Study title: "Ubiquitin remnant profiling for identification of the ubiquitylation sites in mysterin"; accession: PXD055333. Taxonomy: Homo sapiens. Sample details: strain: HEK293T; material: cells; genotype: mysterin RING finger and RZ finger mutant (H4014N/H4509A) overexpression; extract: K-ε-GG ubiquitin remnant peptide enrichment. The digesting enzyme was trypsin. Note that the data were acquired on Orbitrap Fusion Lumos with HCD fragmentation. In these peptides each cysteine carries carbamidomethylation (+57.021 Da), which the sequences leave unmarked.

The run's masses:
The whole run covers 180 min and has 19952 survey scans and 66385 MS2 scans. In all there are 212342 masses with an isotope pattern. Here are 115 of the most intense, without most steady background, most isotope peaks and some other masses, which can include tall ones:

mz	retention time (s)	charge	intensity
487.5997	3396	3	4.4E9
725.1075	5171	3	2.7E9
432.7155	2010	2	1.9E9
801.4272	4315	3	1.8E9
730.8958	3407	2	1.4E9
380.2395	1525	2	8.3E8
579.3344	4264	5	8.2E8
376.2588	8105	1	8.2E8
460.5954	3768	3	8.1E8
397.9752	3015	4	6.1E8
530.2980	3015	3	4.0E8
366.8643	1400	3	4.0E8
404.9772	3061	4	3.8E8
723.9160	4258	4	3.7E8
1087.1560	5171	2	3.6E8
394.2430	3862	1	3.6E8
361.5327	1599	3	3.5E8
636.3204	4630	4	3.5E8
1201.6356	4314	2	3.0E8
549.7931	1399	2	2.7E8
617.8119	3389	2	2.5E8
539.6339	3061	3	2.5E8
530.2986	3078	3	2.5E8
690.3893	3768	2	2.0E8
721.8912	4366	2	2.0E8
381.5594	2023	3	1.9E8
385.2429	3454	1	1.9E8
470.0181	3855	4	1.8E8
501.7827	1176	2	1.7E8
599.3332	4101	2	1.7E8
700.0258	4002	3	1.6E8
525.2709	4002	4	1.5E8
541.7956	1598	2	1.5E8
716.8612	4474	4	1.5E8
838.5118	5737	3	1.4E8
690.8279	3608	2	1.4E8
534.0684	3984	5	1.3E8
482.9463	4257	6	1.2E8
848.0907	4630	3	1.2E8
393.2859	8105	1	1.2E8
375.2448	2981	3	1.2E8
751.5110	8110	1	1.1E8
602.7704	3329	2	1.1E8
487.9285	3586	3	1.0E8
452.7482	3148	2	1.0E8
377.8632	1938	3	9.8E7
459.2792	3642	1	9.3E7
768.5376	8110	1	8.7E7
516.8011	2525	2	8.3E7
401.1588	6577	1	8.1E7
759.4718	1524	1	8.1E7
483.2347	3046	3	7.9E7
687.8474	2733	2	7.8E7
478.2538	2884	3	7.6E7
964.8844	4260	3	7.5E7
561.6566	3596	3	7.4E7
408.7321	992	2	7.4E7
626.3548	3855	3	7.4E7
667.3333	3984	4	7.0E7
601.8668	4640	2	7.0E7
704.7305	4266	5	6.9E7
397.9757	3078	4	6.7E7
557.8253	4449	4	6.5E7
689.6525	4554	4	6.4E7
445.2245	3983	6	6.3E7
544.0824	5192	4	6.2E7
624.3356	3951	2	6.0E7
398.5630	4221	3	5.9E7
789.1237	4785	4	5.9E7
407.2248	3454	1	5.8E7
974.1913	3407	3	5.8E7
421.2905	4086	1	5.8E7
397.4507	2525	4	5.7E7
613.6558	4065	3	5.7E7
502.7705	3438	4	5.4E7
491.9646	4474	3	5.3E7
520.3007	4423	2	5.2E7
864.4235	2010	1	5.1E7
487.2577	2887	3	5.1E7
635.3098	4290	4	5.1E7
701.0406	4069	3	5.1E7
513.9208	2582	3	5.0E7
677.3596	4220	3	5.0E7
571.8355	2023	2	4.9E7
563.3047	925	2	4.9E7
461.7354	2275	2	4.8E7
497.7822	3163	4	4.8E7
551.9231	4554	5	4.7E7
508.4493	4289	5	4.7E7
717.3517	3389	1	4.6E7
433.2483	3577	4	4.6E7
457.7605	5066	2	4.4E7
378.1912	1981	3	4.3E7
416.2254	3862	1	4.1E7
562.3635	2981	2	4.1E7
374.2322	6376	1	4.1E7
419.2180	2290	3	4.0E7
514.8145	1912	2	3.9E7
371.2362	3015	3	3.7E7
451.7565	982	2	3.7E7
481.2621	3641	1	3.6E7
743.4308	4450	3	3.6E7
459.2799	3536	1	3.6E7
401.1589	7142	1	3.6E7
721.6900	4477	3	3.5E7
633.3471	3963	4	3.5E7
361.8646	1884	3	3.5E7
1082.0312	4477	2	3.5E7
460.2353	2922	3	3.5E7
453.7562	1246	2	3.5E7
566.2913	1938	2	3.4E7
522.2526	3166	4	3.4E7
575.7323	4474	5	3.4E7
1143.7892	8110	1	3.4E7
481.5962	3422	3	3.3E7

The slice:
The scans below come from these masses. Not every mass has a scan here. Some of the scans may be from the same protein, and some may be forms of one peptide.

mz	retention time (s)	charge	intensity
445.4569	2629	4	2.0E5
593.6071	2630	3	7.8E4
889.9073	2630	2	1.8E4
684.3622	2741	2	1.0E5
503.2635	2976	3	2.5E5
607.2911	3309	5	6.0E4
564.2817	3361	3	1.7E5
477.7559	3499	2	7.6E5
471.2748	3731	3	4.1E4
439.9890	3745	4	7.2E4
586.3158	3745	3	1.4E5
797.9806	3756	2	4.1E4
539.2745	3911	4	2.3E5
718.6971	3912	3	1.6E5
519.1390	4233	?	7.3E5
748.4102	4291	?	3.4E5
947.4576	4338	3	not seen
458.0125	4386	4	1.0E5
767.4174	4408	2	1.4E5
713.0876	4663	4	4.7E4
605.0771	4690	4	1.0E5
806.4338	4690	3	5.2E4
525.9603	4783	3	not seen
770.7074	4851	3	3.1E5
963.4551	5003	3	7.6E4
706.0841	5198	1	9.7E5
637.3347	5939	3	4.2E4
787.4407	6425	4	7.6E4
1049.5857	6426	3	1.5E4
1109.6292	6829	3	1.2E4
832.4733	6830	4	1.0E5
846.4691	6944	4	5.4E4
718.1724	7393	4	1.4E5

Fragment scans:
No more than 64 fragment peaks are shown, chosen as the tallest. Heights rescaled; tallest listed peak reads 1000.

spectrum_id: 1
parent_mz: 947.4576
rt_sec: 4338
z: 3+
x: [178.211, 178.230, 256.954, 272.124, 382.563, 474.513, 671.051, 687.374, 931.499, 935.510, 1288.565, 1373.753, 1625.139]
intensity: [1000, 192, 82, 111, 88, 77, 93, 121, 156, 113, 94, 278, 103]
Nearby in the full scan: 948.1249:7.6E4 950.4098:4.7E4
Leading candidate: GDVMSTACGTPGYVAPEVLAQK[GG]PYSK, probability 0.40; or GDVMSTACGTPGYVAPEVLAQKPYSK[GG], probability 0.20; or none of these, probability 0.40
These differ only in where the modification sits.
Protein: Calcium/calmodulin-dependent protein kinase type 1D (CAMK1D, Q8IU85), if the peptide is right
Peak assignments (first sequence): b3 at 272.124, y11++ at 687.374, y7 at 935.510, y11 at 1373.753

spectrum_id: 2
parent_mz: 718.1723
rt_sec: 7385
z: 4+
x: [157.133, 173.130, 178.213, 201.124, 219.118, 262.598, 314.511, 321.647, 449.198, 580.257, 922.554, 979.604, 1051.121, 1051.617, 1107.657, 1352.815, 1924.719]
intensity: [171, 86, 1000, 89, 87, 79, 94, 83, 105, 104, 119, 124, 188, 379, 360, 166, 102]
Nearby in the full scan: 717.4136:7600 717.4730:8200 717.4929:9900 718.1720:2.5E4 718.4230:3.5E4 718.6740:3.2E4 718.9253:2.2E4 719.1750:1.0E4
Leading candidate: ALGDVTVLGSLLLQHLLHFSTPGLVLR, probability 0.60; or none of these, probability 0.40
Protein: Nucleolar protein 9 (NOP9, Q86U38), if the peptide is right
Peak assignments: a2 at 157.133, y16++ at 922.554, y19++ at 1051.121, y19++ M+1 at 1051.617, y20++ at 1107.657, y12 at 1352.815

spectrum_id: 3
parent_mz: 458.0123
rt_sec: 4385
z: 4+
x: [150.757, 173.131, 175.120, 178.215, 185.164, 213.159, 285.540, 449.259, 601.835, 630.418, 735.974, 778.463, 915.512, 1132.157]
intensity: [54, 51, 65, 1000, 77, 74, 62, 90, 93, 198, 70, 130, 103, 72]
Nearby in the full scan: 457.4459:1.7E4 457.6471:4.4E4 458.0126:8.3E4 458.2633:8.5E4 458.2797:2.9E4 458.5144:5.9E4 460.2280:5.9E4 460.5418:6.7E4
Leading candidate: VLETLASSLHTLK[GG]FR, probability 0.90
Protein: Leucine-rich repeat-containing protein 41 (LRRC41, Q15345)
Peak assignments: y1 at 175.120, a2 at 185.164, b2 at 213.159, y6-H2O++ at 449.259, y9++ at 601.835, y5 at 778.463, y6 at 915.512

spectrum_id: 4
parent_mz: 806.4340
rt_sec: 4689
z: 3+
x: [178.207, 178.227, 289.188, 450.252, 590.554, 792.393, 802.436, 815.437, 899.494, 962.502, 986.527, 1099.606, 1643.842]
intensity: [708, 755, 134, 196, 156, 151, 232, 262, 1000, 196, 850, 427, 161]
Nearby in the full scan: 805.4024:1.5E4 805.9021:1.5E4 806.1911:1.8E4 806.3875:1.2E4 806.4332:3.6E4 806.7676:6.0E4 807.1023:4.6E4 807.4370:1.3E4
Leading candidate: MAKEELLFGGK[GG]LSPELLNTGR, probability 0.90
Protein: Hexokinase-2 (HK2, P52789)
Peak assignments: y8++ at 450.252, y7 at 802.436, b7 at 815.437, y8 at 899.494, b8 at 962.502, y9 at 986.527, y10 at 1099.606

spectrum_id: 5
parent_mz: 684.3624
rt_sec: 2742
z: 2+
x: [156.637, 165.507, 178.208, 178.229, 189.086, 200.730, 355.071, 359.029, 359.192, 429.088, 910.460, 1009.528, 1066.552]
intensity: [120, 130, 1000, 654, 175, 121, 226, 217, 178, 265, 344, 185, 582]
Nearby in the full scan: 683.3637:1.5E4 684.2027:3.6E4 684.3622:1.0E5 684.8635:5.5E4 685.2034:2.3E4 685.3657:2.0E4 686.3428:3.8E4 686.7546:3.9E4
Leading candidate: STIGVDGSVYK[GG]K, probability 0.80; or STIGVDGSVYKK[GG], probability 0.10
These differ only in where the modification sits.
Protein: Hexokinase-2 (HK2, P52789)
Peak assignments (first sequence): b2 at 189.086, b4 at 359.192, y7 at 910.460, y8 at 1009.528, y9 at 1066.552

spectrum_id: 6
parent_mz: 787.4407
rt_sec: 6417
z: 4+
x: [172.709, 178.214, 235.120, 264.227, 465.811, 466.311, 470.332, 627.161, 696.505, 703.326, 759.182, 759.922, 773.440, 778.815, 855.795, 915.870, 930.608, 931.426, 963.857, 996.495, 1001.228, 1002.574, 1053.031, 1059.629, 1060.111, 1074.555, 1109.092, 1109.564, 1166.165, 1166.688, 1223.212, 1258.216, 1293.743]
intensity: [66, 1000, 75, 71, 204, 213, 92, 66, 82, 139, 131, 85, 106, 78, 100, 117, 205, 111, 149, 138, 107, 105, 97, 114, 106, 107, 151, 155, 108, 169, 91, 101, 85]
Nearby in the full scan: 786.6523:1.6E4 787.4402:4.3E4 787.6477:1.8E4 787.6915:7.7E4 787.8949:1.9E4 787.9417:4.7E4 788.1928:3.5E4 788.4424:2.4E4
Leading candidate: K[GG]CSAAALDVLANVYRDELLPHILPLLK, probability 0.90
Protein: Transportin-1 (TNPO1, Q92973)
Peak assignments: y8++ at 465.811, y8++ M+1 at 466.311, y4 at 470.332, y6 at 696.505, b6 at 703.326, y8 at 930.608, b8 at 931.426, y17++ at 1002.574, b19++ at 1109.092, y20++ at 1166.165, y22++ at 1258.216, y23++ at 1293.743

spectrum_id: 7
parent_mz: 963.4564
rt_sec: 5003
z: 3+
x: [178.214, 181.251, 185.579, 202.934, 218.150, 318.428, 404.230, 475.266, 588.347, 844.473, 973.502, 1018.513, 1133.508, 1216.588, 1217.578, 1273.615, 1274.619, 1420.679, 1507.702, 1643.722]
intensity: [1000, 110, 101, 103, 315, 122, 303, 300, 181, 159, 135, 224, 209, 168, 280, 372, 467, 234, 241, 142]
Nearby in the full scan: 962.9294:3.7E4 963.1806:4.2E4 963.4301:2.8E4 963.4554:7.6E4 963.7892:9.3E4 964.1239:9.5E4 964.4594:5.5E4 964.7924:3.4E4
Leading candidate: PSK[GG]ASASGFADFTSFGNEEQQLAWAK, probability 0.90
Protein: Isoform 2 of Epidermal growth factor receptor substrate 15-like 1 (EPS15L1, Q9UBC2-2)
Peak assignments: y2 at 218.150, y3 at 404.230, y4 at 475.266, y5 at 588.347, y7 at 844.473, y8 at 973.502, b10 at 1018.513, b11 at 1133.508, y10 at 1216.588, y11 at 1273.615, y11 M+1 at 1274.619, y12 at 1420.679, y13 at 1507.702

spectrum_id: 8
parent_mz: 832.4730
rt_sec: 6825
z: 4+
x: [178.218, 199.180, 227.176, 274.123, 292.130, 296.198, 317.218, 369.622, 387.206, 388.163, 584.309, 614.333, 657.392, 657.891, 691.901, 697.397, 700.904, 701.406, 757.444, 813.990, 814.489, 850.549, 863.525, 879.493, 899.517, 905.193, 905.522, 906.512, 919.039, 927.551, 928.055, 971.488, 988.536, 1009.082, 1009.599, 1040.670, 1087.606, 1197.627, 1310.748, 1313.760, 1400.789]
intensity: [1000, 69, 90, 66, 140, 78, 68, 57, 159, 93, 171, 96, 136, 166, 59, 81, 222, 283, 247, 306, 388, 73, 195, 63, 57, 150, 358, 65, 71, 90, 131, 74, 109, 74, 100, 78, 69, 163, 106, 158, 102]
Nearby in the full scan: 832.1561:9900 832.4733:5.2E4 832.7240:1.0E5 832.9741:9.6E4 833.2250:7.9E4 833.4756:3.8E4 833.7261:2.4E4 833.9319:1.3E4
Leading candidate: LLCINPPLFEIYQVLLSPTQHHVALIGIK, probability 0.90
Protein: Nuclear pore complex protein Nup88 (NUP88, Q99567)
Peak assignments: a2 at 199.180, b2 at 227.176, internal LC at 274.123, internal YQ at 292.130, y3 at 317.218, b3 at 387.206, internal CIN at 388.163, internal PPLFE at 584.309, b5 at 614.333, y12++ at 657.392, y12++ M+1 at 657.891, y13-H2O++ at 691.901, y13++ at 700.904, y13++ M+1 at 701.406, y14++ at 757.444, y15++ at 813.990, y15++ M+1 at 814.489, y8 at 850.549, y16++ at 863.525, y24+++ at 905.193, y24+++ M+1 at 905.522, y17-NH3++ at 919.039, y17++ at 927.551, y17++ M+1 at 928.055, y18++ at 1009.082, b10 at 1197.627, y12 at 1313.760, y13 at 1400.789

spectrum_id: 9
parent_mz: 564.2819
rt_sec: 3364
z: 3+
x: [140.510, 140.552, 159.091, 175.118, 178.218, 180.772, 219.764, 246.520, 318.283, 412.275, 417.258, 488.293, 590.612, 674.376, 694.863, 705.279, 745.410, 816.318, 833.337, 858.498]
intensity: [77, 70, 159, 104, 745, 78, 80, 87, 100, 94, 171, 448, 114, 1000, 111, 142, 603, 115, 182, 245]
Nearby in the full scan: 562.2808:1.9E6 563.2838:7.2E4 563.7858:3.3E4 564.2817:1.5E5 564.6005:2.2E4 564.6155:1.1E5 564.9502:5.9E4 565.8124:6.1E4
Leading candidate: FGNEEQQLAWAK[GG]R, probability 0.99
Protein: Isoform 2 of Epidermal growth factor receptor substrate 15-like 1 (EPS15L1, Q9UBC2-2)
Peak assignments: Imm-W at 159.091, y1 at 175.118, y2 at 417.258, y3 at 488.293, y4 at 674.376, b6 at 705.279, y5 at 745.410, b7-NH3 at 816.318, b7 at 833.337, y6 at 858.498

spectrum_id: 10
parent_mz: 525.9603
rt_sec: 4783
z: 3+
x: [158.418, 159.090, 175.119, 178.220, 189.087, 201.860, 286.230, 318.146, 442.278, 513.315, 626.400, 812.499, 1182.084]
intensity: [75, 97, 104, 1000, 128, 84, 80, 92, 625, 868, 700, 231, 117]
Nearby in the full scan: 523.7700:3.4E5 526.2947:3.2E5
Leading candidate: TSFWK[GG]SVLAGPLR, probability 0.99
Protein: DNA-(apurinic or apyrimidinic site) endonuclease 2 (APEX2, Q9UBZ4)
Peak assignments: Imm-W at 159.090, y1 at 175.119, b2 at 189.087, b3-H2O at 318.146, y4 at 442.278, y5 at 513.315, y6 at 626.400, y8 at 812.499

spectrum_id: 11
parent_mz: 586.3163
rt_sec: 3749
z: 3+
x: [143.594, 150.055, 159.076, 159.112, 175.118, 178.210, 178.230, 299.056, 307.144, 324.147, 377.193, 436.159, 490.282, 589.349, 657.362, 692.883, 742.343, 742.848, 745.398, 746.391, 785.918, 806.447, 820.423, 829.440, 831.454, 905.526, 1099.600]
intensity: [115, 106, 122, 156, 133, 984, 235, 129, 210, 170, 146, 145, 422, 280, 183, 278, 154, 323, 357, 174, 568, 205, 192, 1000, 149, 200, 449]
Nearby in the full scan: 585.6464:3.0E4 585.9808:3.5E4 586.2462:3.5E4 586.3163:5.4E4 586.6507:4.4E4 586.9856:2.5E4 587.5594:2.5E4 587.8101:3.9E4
Leading candidate: VSGEATIGHVEK[GG]FLR, probability 0.99
Protein: Polycomb group RING finger protein 6 (PCGF6, Q9BYE7)
Peak assignments: a2 at 159.112, y1 at 175.118, y10++ at 657.362, y11++ at 692.883, y13++ at 785.918, y5 at 806.447, y14-H2O++ at 820.423, y14++ at 829.440, y6 at 905.526, y8 at 1099.600

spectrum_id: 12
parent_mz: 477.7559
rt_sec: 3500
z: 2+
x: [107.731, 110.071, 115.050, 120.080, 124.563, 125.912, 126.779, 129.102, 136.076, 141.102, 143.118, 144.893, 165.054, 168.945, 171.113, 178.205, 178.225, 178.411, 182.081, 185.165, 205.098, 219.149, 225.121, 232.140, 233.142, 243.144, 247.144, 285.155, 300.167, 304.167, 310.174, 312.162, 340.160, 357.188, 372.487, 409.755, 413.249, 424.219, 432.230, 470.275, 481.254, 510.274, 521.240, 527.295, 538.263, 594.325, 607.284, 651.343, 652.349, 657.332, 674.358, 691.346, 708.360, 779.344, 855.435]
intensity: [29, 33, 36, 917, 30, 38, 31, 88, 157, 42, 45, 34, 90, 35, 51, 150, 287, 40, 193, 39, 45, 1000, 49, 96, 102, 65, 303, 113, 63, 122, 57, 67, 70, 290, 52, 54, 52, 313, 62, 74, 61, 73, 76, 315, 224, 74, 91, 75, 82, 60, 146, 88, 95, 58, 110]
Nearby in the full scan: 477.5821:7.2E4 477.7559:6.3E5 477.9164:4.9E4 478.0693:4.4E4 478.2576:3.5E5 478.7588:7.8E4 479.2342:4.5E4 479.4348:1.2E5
Leading candidate: VFGINK[GG]Y, probability 0.99
Protein: ORM1-like protein 2 (ORMDL2, Q53FV1)
Peak assignments: Imm-F at 120.080, Imm-Y at 136.076, internal GI-CO at 143.118, internal GI at 171.113, y1 at 182.081, internal FG at 205.098, a2 at 219.149, b2 at 247.144, internal GIN at 285.155, b3 at 304.167, internal NK[GG] at 357.188, y2 at 424.219, internal INK[GG] at 470.275, y3-NH3 at 521.240, internal GINK[GG] at 527.295, y3 at 538.263, y4 at 651.343, y5-NH3 at 691.346, y5 at 708.360, y6 at 855.435

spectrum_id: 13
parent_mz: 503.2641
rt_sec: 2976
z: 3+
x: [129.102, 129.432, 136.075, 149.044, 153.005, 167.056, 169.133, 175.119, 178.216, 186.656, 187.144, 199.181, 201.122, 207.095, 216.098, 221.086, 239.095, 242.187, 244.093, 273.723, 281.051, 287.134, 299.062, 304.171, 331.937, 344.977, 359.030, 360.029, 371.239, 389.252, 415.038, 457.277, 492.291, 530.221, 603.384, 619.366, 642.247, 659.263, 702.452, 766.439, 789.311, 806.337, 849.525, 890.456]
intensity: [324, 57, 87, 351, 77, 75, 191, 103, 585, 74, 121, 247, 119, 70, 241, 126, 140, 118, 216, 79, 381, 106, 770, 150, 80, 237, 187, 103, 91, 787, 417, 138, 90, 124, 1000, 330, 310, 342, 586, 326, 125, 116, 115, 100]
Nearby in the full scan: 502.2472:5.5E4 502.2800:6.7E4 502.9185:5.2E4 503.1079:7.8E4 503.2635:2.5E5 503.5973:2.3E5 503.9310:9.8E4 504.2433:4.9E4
Leading candidate: TNAENEFVTIK[GG]K, probability 0.95
Protein: Keratin, type II cytoskeletal 1 (KRT1, P04264) (or a close relative), a common contaminant
Peak assignments: y1-H2O at 129.102, b2 at 216.098, b3 at 287.134, y2-H2O at 371.239, y2 at 389.252, internal TIK[GG] at 457.277, b5 at 530.221, y4 at 603.384, b6-NH3 at 642.247, b6 at 659.263, y5 at 702.452, b7-NH3 at 789.311, b7 at 806.337, y6 at 849.525

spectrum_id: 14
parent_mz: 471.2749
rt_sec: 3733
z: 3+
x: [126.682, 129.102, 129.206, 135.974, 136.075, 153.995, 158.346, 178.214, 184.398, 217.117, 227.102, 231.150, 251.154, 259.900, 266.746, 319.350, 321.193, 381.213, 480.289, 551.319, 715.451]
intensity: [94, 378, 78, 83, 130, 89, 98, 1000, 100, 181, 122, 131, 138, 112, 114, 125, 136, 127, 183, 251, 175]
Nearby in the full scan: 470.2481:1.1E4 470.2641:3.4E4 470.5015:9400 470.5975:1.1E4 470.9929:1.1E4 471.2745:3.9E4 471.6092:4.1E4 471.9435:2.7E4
Leading candidate: KFPVFK[GG]AVSFK, probability 0.75; or K[GG]FPVFKAVSFK, probability 0.15
These differ only in where the modification sits.
Protein: Cystatin-B (CSTB, P04080)
Peak assignments (first sequence): y1-H2O at 129.102, y3 at 381.213, y4 at 480.289, y5 at 551.319

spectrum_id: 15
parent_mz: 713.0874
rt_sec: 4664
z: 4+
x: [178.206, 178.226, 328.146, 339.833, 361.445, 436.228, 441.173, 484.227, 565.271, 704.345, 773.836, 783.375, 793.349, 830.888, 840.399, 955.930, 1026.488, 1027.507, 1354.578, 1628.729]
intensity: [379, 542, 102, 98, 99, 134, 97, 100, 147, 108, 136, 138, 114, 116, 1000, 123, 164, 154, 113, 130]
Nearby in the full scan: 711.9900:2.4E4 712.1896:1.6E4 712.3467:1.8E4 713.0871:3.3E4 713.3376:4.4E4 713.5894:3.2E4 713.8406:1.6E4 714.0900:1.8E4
Leading candidate: GDHSHLFDSK[GG]DPPIYSVGAFENFR, probability 0.90
Protein: RNA-binding protein 12B (RBM12B, Q8IXT5)
Peak assignments: y3 at 436.228, y4 at 565.271, y6 at 783.375, b14++ at 830.888, y7 at 840.399, b16++ at 955.930, y9 at 1026.488

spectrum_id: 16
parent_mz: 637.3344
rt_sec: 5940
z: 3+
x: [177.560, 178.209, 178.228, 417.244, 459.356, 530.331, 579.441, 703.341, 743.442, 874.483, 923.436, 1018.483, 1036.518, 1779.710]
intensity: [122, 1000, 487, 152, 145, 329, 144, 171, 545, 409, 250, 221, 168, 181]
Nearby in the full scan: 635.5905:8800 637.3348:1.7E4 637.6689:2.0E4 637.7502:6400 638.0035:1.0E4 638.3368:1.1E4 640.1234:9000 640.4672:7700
Leading candidate: GYK[GG]SIMELMNVLELR, probability 0.90
Protein: Structural maintenance of chromosomes protein 3 (SMC3, Q9UQE7)
Peak assignments: y3 at 417.244, y4 at 530.331, y6 at 743.442, y7 at 874.483, b7 at 923.436, b8 at 1036.518

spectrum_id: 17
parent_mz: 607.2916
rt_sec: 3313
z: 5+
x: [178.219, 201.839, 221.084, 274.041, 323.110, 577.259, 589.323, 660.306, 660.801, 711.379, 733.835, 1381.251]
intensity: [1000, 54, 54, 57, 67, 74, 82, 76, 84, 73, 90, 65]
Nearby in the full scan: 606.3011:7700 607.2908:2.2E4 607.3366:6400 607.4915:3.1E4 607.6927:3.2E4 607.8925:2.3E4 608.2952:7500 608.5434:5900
Leading candidate: [Gln->pyro-Glu]-QK[GG]GFHPHSKDPPLFCSCSHVTVVDR, probability 0.30; or [Gln->pyro-Glu]-QKGFHPHSK[GG]DPPLFCSCSHVTVVDR, probability 0.25; or none of these, probability 0.45
These differ only in where the modification sits.
Protein: STAM-binding protein (STAMBP, O95630), if the peptide is right
Peak assignments (first sequence): y5 at 589.323, y11++ at 660.306, y11++ M+1 at 660.801, y12++ at 733.835

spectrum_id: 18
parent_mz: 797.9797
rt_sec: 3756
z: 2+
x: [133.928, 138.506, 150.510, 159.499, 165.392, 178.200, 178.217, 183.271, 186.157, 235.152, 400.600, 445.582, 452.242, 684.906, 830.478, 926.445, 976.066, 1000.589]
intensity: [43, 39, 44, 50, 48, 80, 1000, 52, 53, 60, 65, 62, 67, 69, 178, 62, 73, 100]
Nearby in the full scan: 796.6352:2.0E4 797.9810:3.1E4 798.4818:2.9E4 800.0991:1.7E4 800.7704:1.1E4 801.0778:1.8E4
Leading candidate: LLPTVAGIPASK[GG]VSK, probability 0.50; or LLPTVAGIPASKVSK[GG], probability 0.10; or none of these, probability 0.40
These differ only in where the modification sits.
Protein: Lethal(3)malignant brain tumor-like protein 3 (L3MBTL3, Q96JM7), if the peptide is right
Peak assignments (first sequence): y13++ at 684.906, y7 at 830.478, y9 at 1000.589

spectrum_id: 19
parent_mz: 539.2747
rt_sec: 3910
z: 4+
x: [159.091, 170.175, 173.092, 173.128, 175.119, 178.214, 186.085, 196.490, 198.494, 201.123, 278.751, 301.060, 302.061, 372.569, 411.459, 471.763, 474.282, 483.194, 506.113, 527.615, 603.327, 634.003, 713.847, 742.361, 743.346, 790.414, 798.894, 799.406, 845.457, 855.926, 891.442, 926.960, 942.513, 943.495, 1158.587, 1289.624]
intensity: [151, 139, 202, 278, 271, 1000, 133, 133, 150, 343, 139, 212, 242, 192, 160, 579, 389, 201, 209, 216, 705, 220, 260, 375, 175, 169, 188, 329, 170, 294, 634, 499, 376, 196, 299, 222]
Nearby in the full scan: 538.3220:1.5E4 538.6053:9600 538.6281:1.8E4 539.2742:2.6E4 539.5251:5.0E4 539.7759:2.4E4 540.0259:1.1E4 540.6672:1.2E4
Leading candidate: LSTAANIGHMDTPK[GG]ELWR, probability 0.99
Protein: Solute carrier family 41 member 1 (SLC41A1, Q8IVJ1)
Peak assignments: Imm-W at 159.091, internal TA at 173.092, a2 at 173.128, y1 at 175.119, internal AN at 186.085, b2 at 201.123, y6++ at 471.763, y3 at 474.282, y4 at 603.327, y10++ at 713.847, y11++ at 742.361, y12++ at 798.894, y5 at 845.457, y13++ at 855.926, y14++ at 891.442, y15++ at 926.960, y6 at 942.513, y8 at 1158.587, y9 at 1289.624

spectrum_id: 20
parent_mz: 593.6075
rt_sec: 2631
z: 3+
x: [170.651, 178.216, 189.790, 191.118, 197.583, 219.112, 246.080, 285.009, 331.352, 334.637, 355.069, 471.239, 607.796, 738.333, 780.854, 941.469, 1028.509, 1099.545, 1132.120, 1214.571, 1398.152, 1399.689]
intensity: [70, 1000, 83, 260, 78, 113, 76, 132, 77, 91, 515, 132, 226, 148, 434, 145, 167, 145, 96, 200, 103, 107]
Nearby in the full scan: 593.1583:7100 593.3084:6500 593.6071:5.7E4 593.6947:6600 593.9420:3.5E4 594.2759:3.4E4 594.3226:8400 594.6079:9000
Leading candidate: FASCVDASGGLK[GG]CHR, probability 0.90
Protein: RNA-binding protein 12B (RBM12B, Q8IXT5)
Peak assignments: a2 at 191.118, b2 at 219.112, y7++ at 471.239, y10++ at 607.796, y13++ at 780.854, y7 at 941.469, y8 at 1028.509, y9 at 1099.545, y10 at 1214.571

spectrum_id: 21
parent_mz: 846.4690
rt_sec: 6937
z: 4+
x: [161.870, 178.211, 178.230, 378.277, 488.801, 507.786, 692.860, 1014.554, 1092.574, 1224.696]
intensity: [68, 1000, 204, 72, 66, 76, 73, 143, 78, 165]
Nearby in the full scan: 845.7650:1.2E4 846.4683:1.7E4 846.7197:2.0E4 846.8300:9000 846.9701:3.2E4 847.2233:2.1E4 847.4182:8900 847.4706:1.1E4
Leading candidate: VIPLEDPLGPAVITLLLDECPLPTK[GG]DALQK, probability 0.50; or VIPLEDPLGPAVITLLLDECPLPTKDALQK[GG], probability 0.10; or none of these, probability 0.40
These differ only in where the modification sits.
Protein: RING finger and SPRY domain-containing protein 1 (RSPRY1, Q96DX4), if the peptide is right
Peak assignments (first sequence): y8++ at 507.786, y11++ at 692.860, y8 at 1014.554, y10 at 1224.696

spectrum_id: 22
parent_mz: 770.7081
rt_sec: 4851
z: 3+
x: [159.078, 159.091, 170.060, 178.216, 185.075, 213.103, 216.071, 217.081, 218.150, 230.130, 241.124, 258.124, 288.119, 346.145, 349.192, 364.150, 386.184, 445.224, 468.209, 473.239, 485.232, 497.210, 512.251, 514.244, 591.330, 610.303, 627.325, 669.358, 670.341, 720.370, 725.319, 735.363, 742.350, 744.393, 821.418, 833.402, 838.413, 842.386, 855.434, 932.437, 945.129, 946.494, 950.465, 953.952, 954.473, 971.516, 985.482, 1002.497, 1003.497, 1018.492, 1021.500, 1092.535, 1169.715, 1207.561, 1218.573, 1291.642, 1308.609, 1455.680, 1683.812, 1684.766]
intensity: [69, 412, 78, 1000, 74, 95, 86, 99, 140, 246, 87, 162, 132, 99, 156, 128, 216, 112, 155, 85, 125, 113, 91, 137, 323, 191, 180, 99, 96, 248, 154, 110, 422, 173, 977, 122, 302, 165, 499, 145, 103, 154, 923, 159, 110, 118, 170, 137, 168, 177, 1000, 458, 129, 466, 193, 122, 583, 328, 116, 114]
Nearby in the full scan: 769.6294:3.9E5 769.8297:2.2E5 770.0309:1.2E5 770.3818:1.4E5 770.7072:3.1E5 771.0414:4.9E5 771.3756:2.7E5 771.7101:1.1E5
Leading candidate: WAQQLDLFTDAAETEK[GG]MAK, probability 0.99
Protein: Glycerol kinase 5 (GK5, Q6ZS86)
Peak assignments: Imm-W at 159.091, internal TD at 217.081, y2 at 218.150, a2 at 230.130, b2 at 258.124, internal TDA at 288.119, y3 at 349.192, internal FTD at 364.150, b3 at 386.184, internal K[GG]MA at 445.224, internal TEK[GG] at 473.239, internal QQLD at 485.232, b4-NH3 at 497.210, b4 at 514.244, y4 at 591.330, b5-NH3 at 610.303, b5 at 627.325, y5 at 720.370, b6-NH3 at 725.319, b6 at 742.350, y6 at 821.418, y14-H2O++ at 833.402, b7-NH3 at 838.413, b7 at 855.434, y7 at 950.465, b8-NH3 at 985.482, b8 at 1002.497, y8-H2O at 1003.497, y17-NH3++ at 1018.492, y8 at 1021.500, y9 at 1092.535, y10 at 1207.561, b10 at 1218.573, y11 at 1308.609, y12 at 1455.680

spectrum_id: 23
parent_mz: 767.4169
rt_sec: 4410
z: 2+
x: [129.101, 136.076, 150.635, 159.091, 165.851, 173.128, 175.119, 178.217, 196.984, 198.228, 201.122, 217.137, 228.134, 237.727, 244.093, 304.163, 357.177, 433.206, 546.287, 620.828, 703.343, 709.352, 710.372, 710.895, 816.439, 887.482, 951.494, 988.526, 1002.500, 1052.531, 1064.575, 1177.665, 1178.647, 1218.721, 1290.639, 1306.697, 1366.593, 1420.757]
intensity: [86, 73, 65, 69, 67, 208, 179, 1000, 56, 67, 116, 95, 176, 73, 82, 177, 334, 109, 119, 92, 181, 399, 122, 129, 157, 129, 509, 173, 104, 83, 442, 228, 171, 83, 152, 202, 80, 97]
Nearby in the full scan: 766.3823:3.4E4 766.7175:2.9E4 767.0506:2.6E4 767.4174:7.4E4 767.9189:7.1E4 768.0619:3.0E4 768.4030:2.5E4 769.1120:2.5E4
Leading candidate: INELLK[GG]YIEER, probability 0.99
Protein: Structural maintenance of chromosomes protein 3 (SMC3, Q9UQE7)
Peak assignments: Imm-Y at 136.076, y1 at 175.119, b2 at 228.134, internal NE at 244.093, y2 at 304.163, b3 at 357.177, y3 at 433.206, y4 at 546.287, y5 at 709.352, y6 at 951.494, y7 at 1064.575, y8 at 1177.665, y9 at 1306.697, y10 at 1420.757

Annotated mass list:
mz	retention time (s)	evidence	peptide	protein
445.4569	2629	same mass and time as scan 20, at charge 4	FASCVDASGGLK[GG]CHR	RBM12B
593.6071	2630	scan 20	FASCVDASGGLK[GG]CHR	RBM12B
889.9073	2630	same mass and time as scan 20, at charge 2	FASCVDASGGLK[GG]CHR	RBM12B
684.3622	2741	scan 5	STIGVDGSVYK[GG]K (site uncertain)	HK2
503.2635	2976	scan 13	TNAENEFVTIK[GG]K	KRT1 (or a close relative), a contaminant
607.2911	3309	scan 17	[Gln->pyro-Glu]-QK[GG]GFHPHSKDPPLFCSCSHVTVVDR (only a guess)	STAMBP, if the peptide is right
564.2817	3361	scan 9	FGNEEQQLAWAK[GG]R	EPS15L1
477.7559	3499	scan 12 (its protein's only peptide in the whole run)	VFGINK[GG]Y	ORMDL2 (rests on one peptide)
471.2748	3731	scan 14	KFPVFK[GG]AVSFK (site uncertain)	CSTB
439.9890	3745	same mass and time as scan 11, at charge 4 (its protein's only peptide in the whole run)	VSGEATIGHVEK[GG]FLR	PCGF6 (rests on one peptide)
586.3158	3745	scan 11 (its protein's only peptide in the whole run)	VSGEATIGHVEK[GG]FLR	PCGF6 (rests on one peptide)
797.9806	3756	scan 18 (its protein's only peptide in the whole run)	LLPTVAGIPASK[GG]VSK (uncertain)	L3MBTL3, if the peptide is right (rests on one peptide)
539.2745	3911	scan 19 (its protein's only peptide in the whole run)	LSTAANIGHMDTPK[GG]ELWR	SLC41A1 (rests on one peptide)
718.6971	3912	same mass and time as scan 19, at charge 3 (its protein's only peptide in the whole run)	LSTAANIGHMDTPK[GG]ELWR	SLC41A1 (rests on one peptide)
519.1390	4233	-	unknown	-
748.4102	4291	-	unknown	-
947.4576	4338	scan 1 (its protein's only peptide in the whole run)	GDVMSTACGTPGYVAPEVLAQK[GG]PYSK (only a guess)	CAMK1D, if the peptide is right (rests on one peptide)
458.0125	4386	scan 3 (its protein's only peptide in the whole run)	VLETLASSLHTLK[GG]FR	LRRC41 (rests on one peptide)
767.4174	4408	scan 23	INELLK[GG]YIEER	SMC3
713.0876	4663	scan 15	GDHSHLFDSK[GG]DPPIYSVGAFENFR	RBM12B
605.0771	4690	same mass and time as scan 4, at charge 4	MAKEELLFGGK[GG]LSPELLNTGR	HK2
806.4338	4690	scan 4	MAKEELLFGGK[GG]LSPELLNTGR	HK2
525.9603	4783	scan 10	TSFWK[GG]SVLAGPLR	APEX2
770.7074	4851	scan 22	WAQQLDLFTDAAETEK[GG]MAK	GK5
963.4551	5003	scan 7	PSK[GG]ASASGFADFTSFGNEEQQLAWAK	EPS15L1
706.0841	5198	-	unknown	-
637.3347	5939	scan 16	GYK[GG]SIMELMNVLELR	SMC3
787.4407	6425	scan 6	K[GG]CSAAALDVLANVYRDELLPHILPLLK	TNPO1
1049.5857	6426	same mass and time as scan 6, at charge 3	K[GG]CSAAALDVLANVYRDELLPHILPLLK	TNPO1
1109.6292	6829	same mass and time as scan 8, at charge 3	LLCINPPLFEIYQVLLSPTQHHVALIGIK	NUP88
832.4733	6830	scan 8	LLCINPPLFEIYQVLLSPTQHHVALIGIK	NUP88
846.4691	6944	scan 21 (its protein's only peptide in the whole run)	VIPLEDPLGPAVITLLLDECPLPTK[GG]DALQK (uncertain)	RSPRY1, if the peptide is right (rests on one peptide)
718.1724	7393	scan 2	ALGDVTVLGSLLLQHLLHFSTPGLVLR (uncertain)	NOP9, if the peptide is right

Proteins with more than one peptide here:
- Scans 4 and 5: 2 peptides of Hexokinase-2 (HK2, P52789). These scans cover residues 313-333 and 408-419 of its 917 residues.
- Scans 7 and 9: 2 peptides of Isoform 2 of Epidermal growth factor receptor substrate 15-like 1 (EPS15L1, Q9UBC2-2). These scans cover residues 849-875 of its 910 residues.
- Scans 15 and 20: 2 peptides of RNA-binding protein 12B (RBM12B, Q8IXT5). These scans cover residues 201-215 and 505-528 of its 1001 residues.
- Scans 16 and 23: 2 peptides of Structural maintenance of chromosomes protein 3 (SMC3, Q9UQE7). These scans cover residues 189-199 and 1010-1024 of its 1217 residues.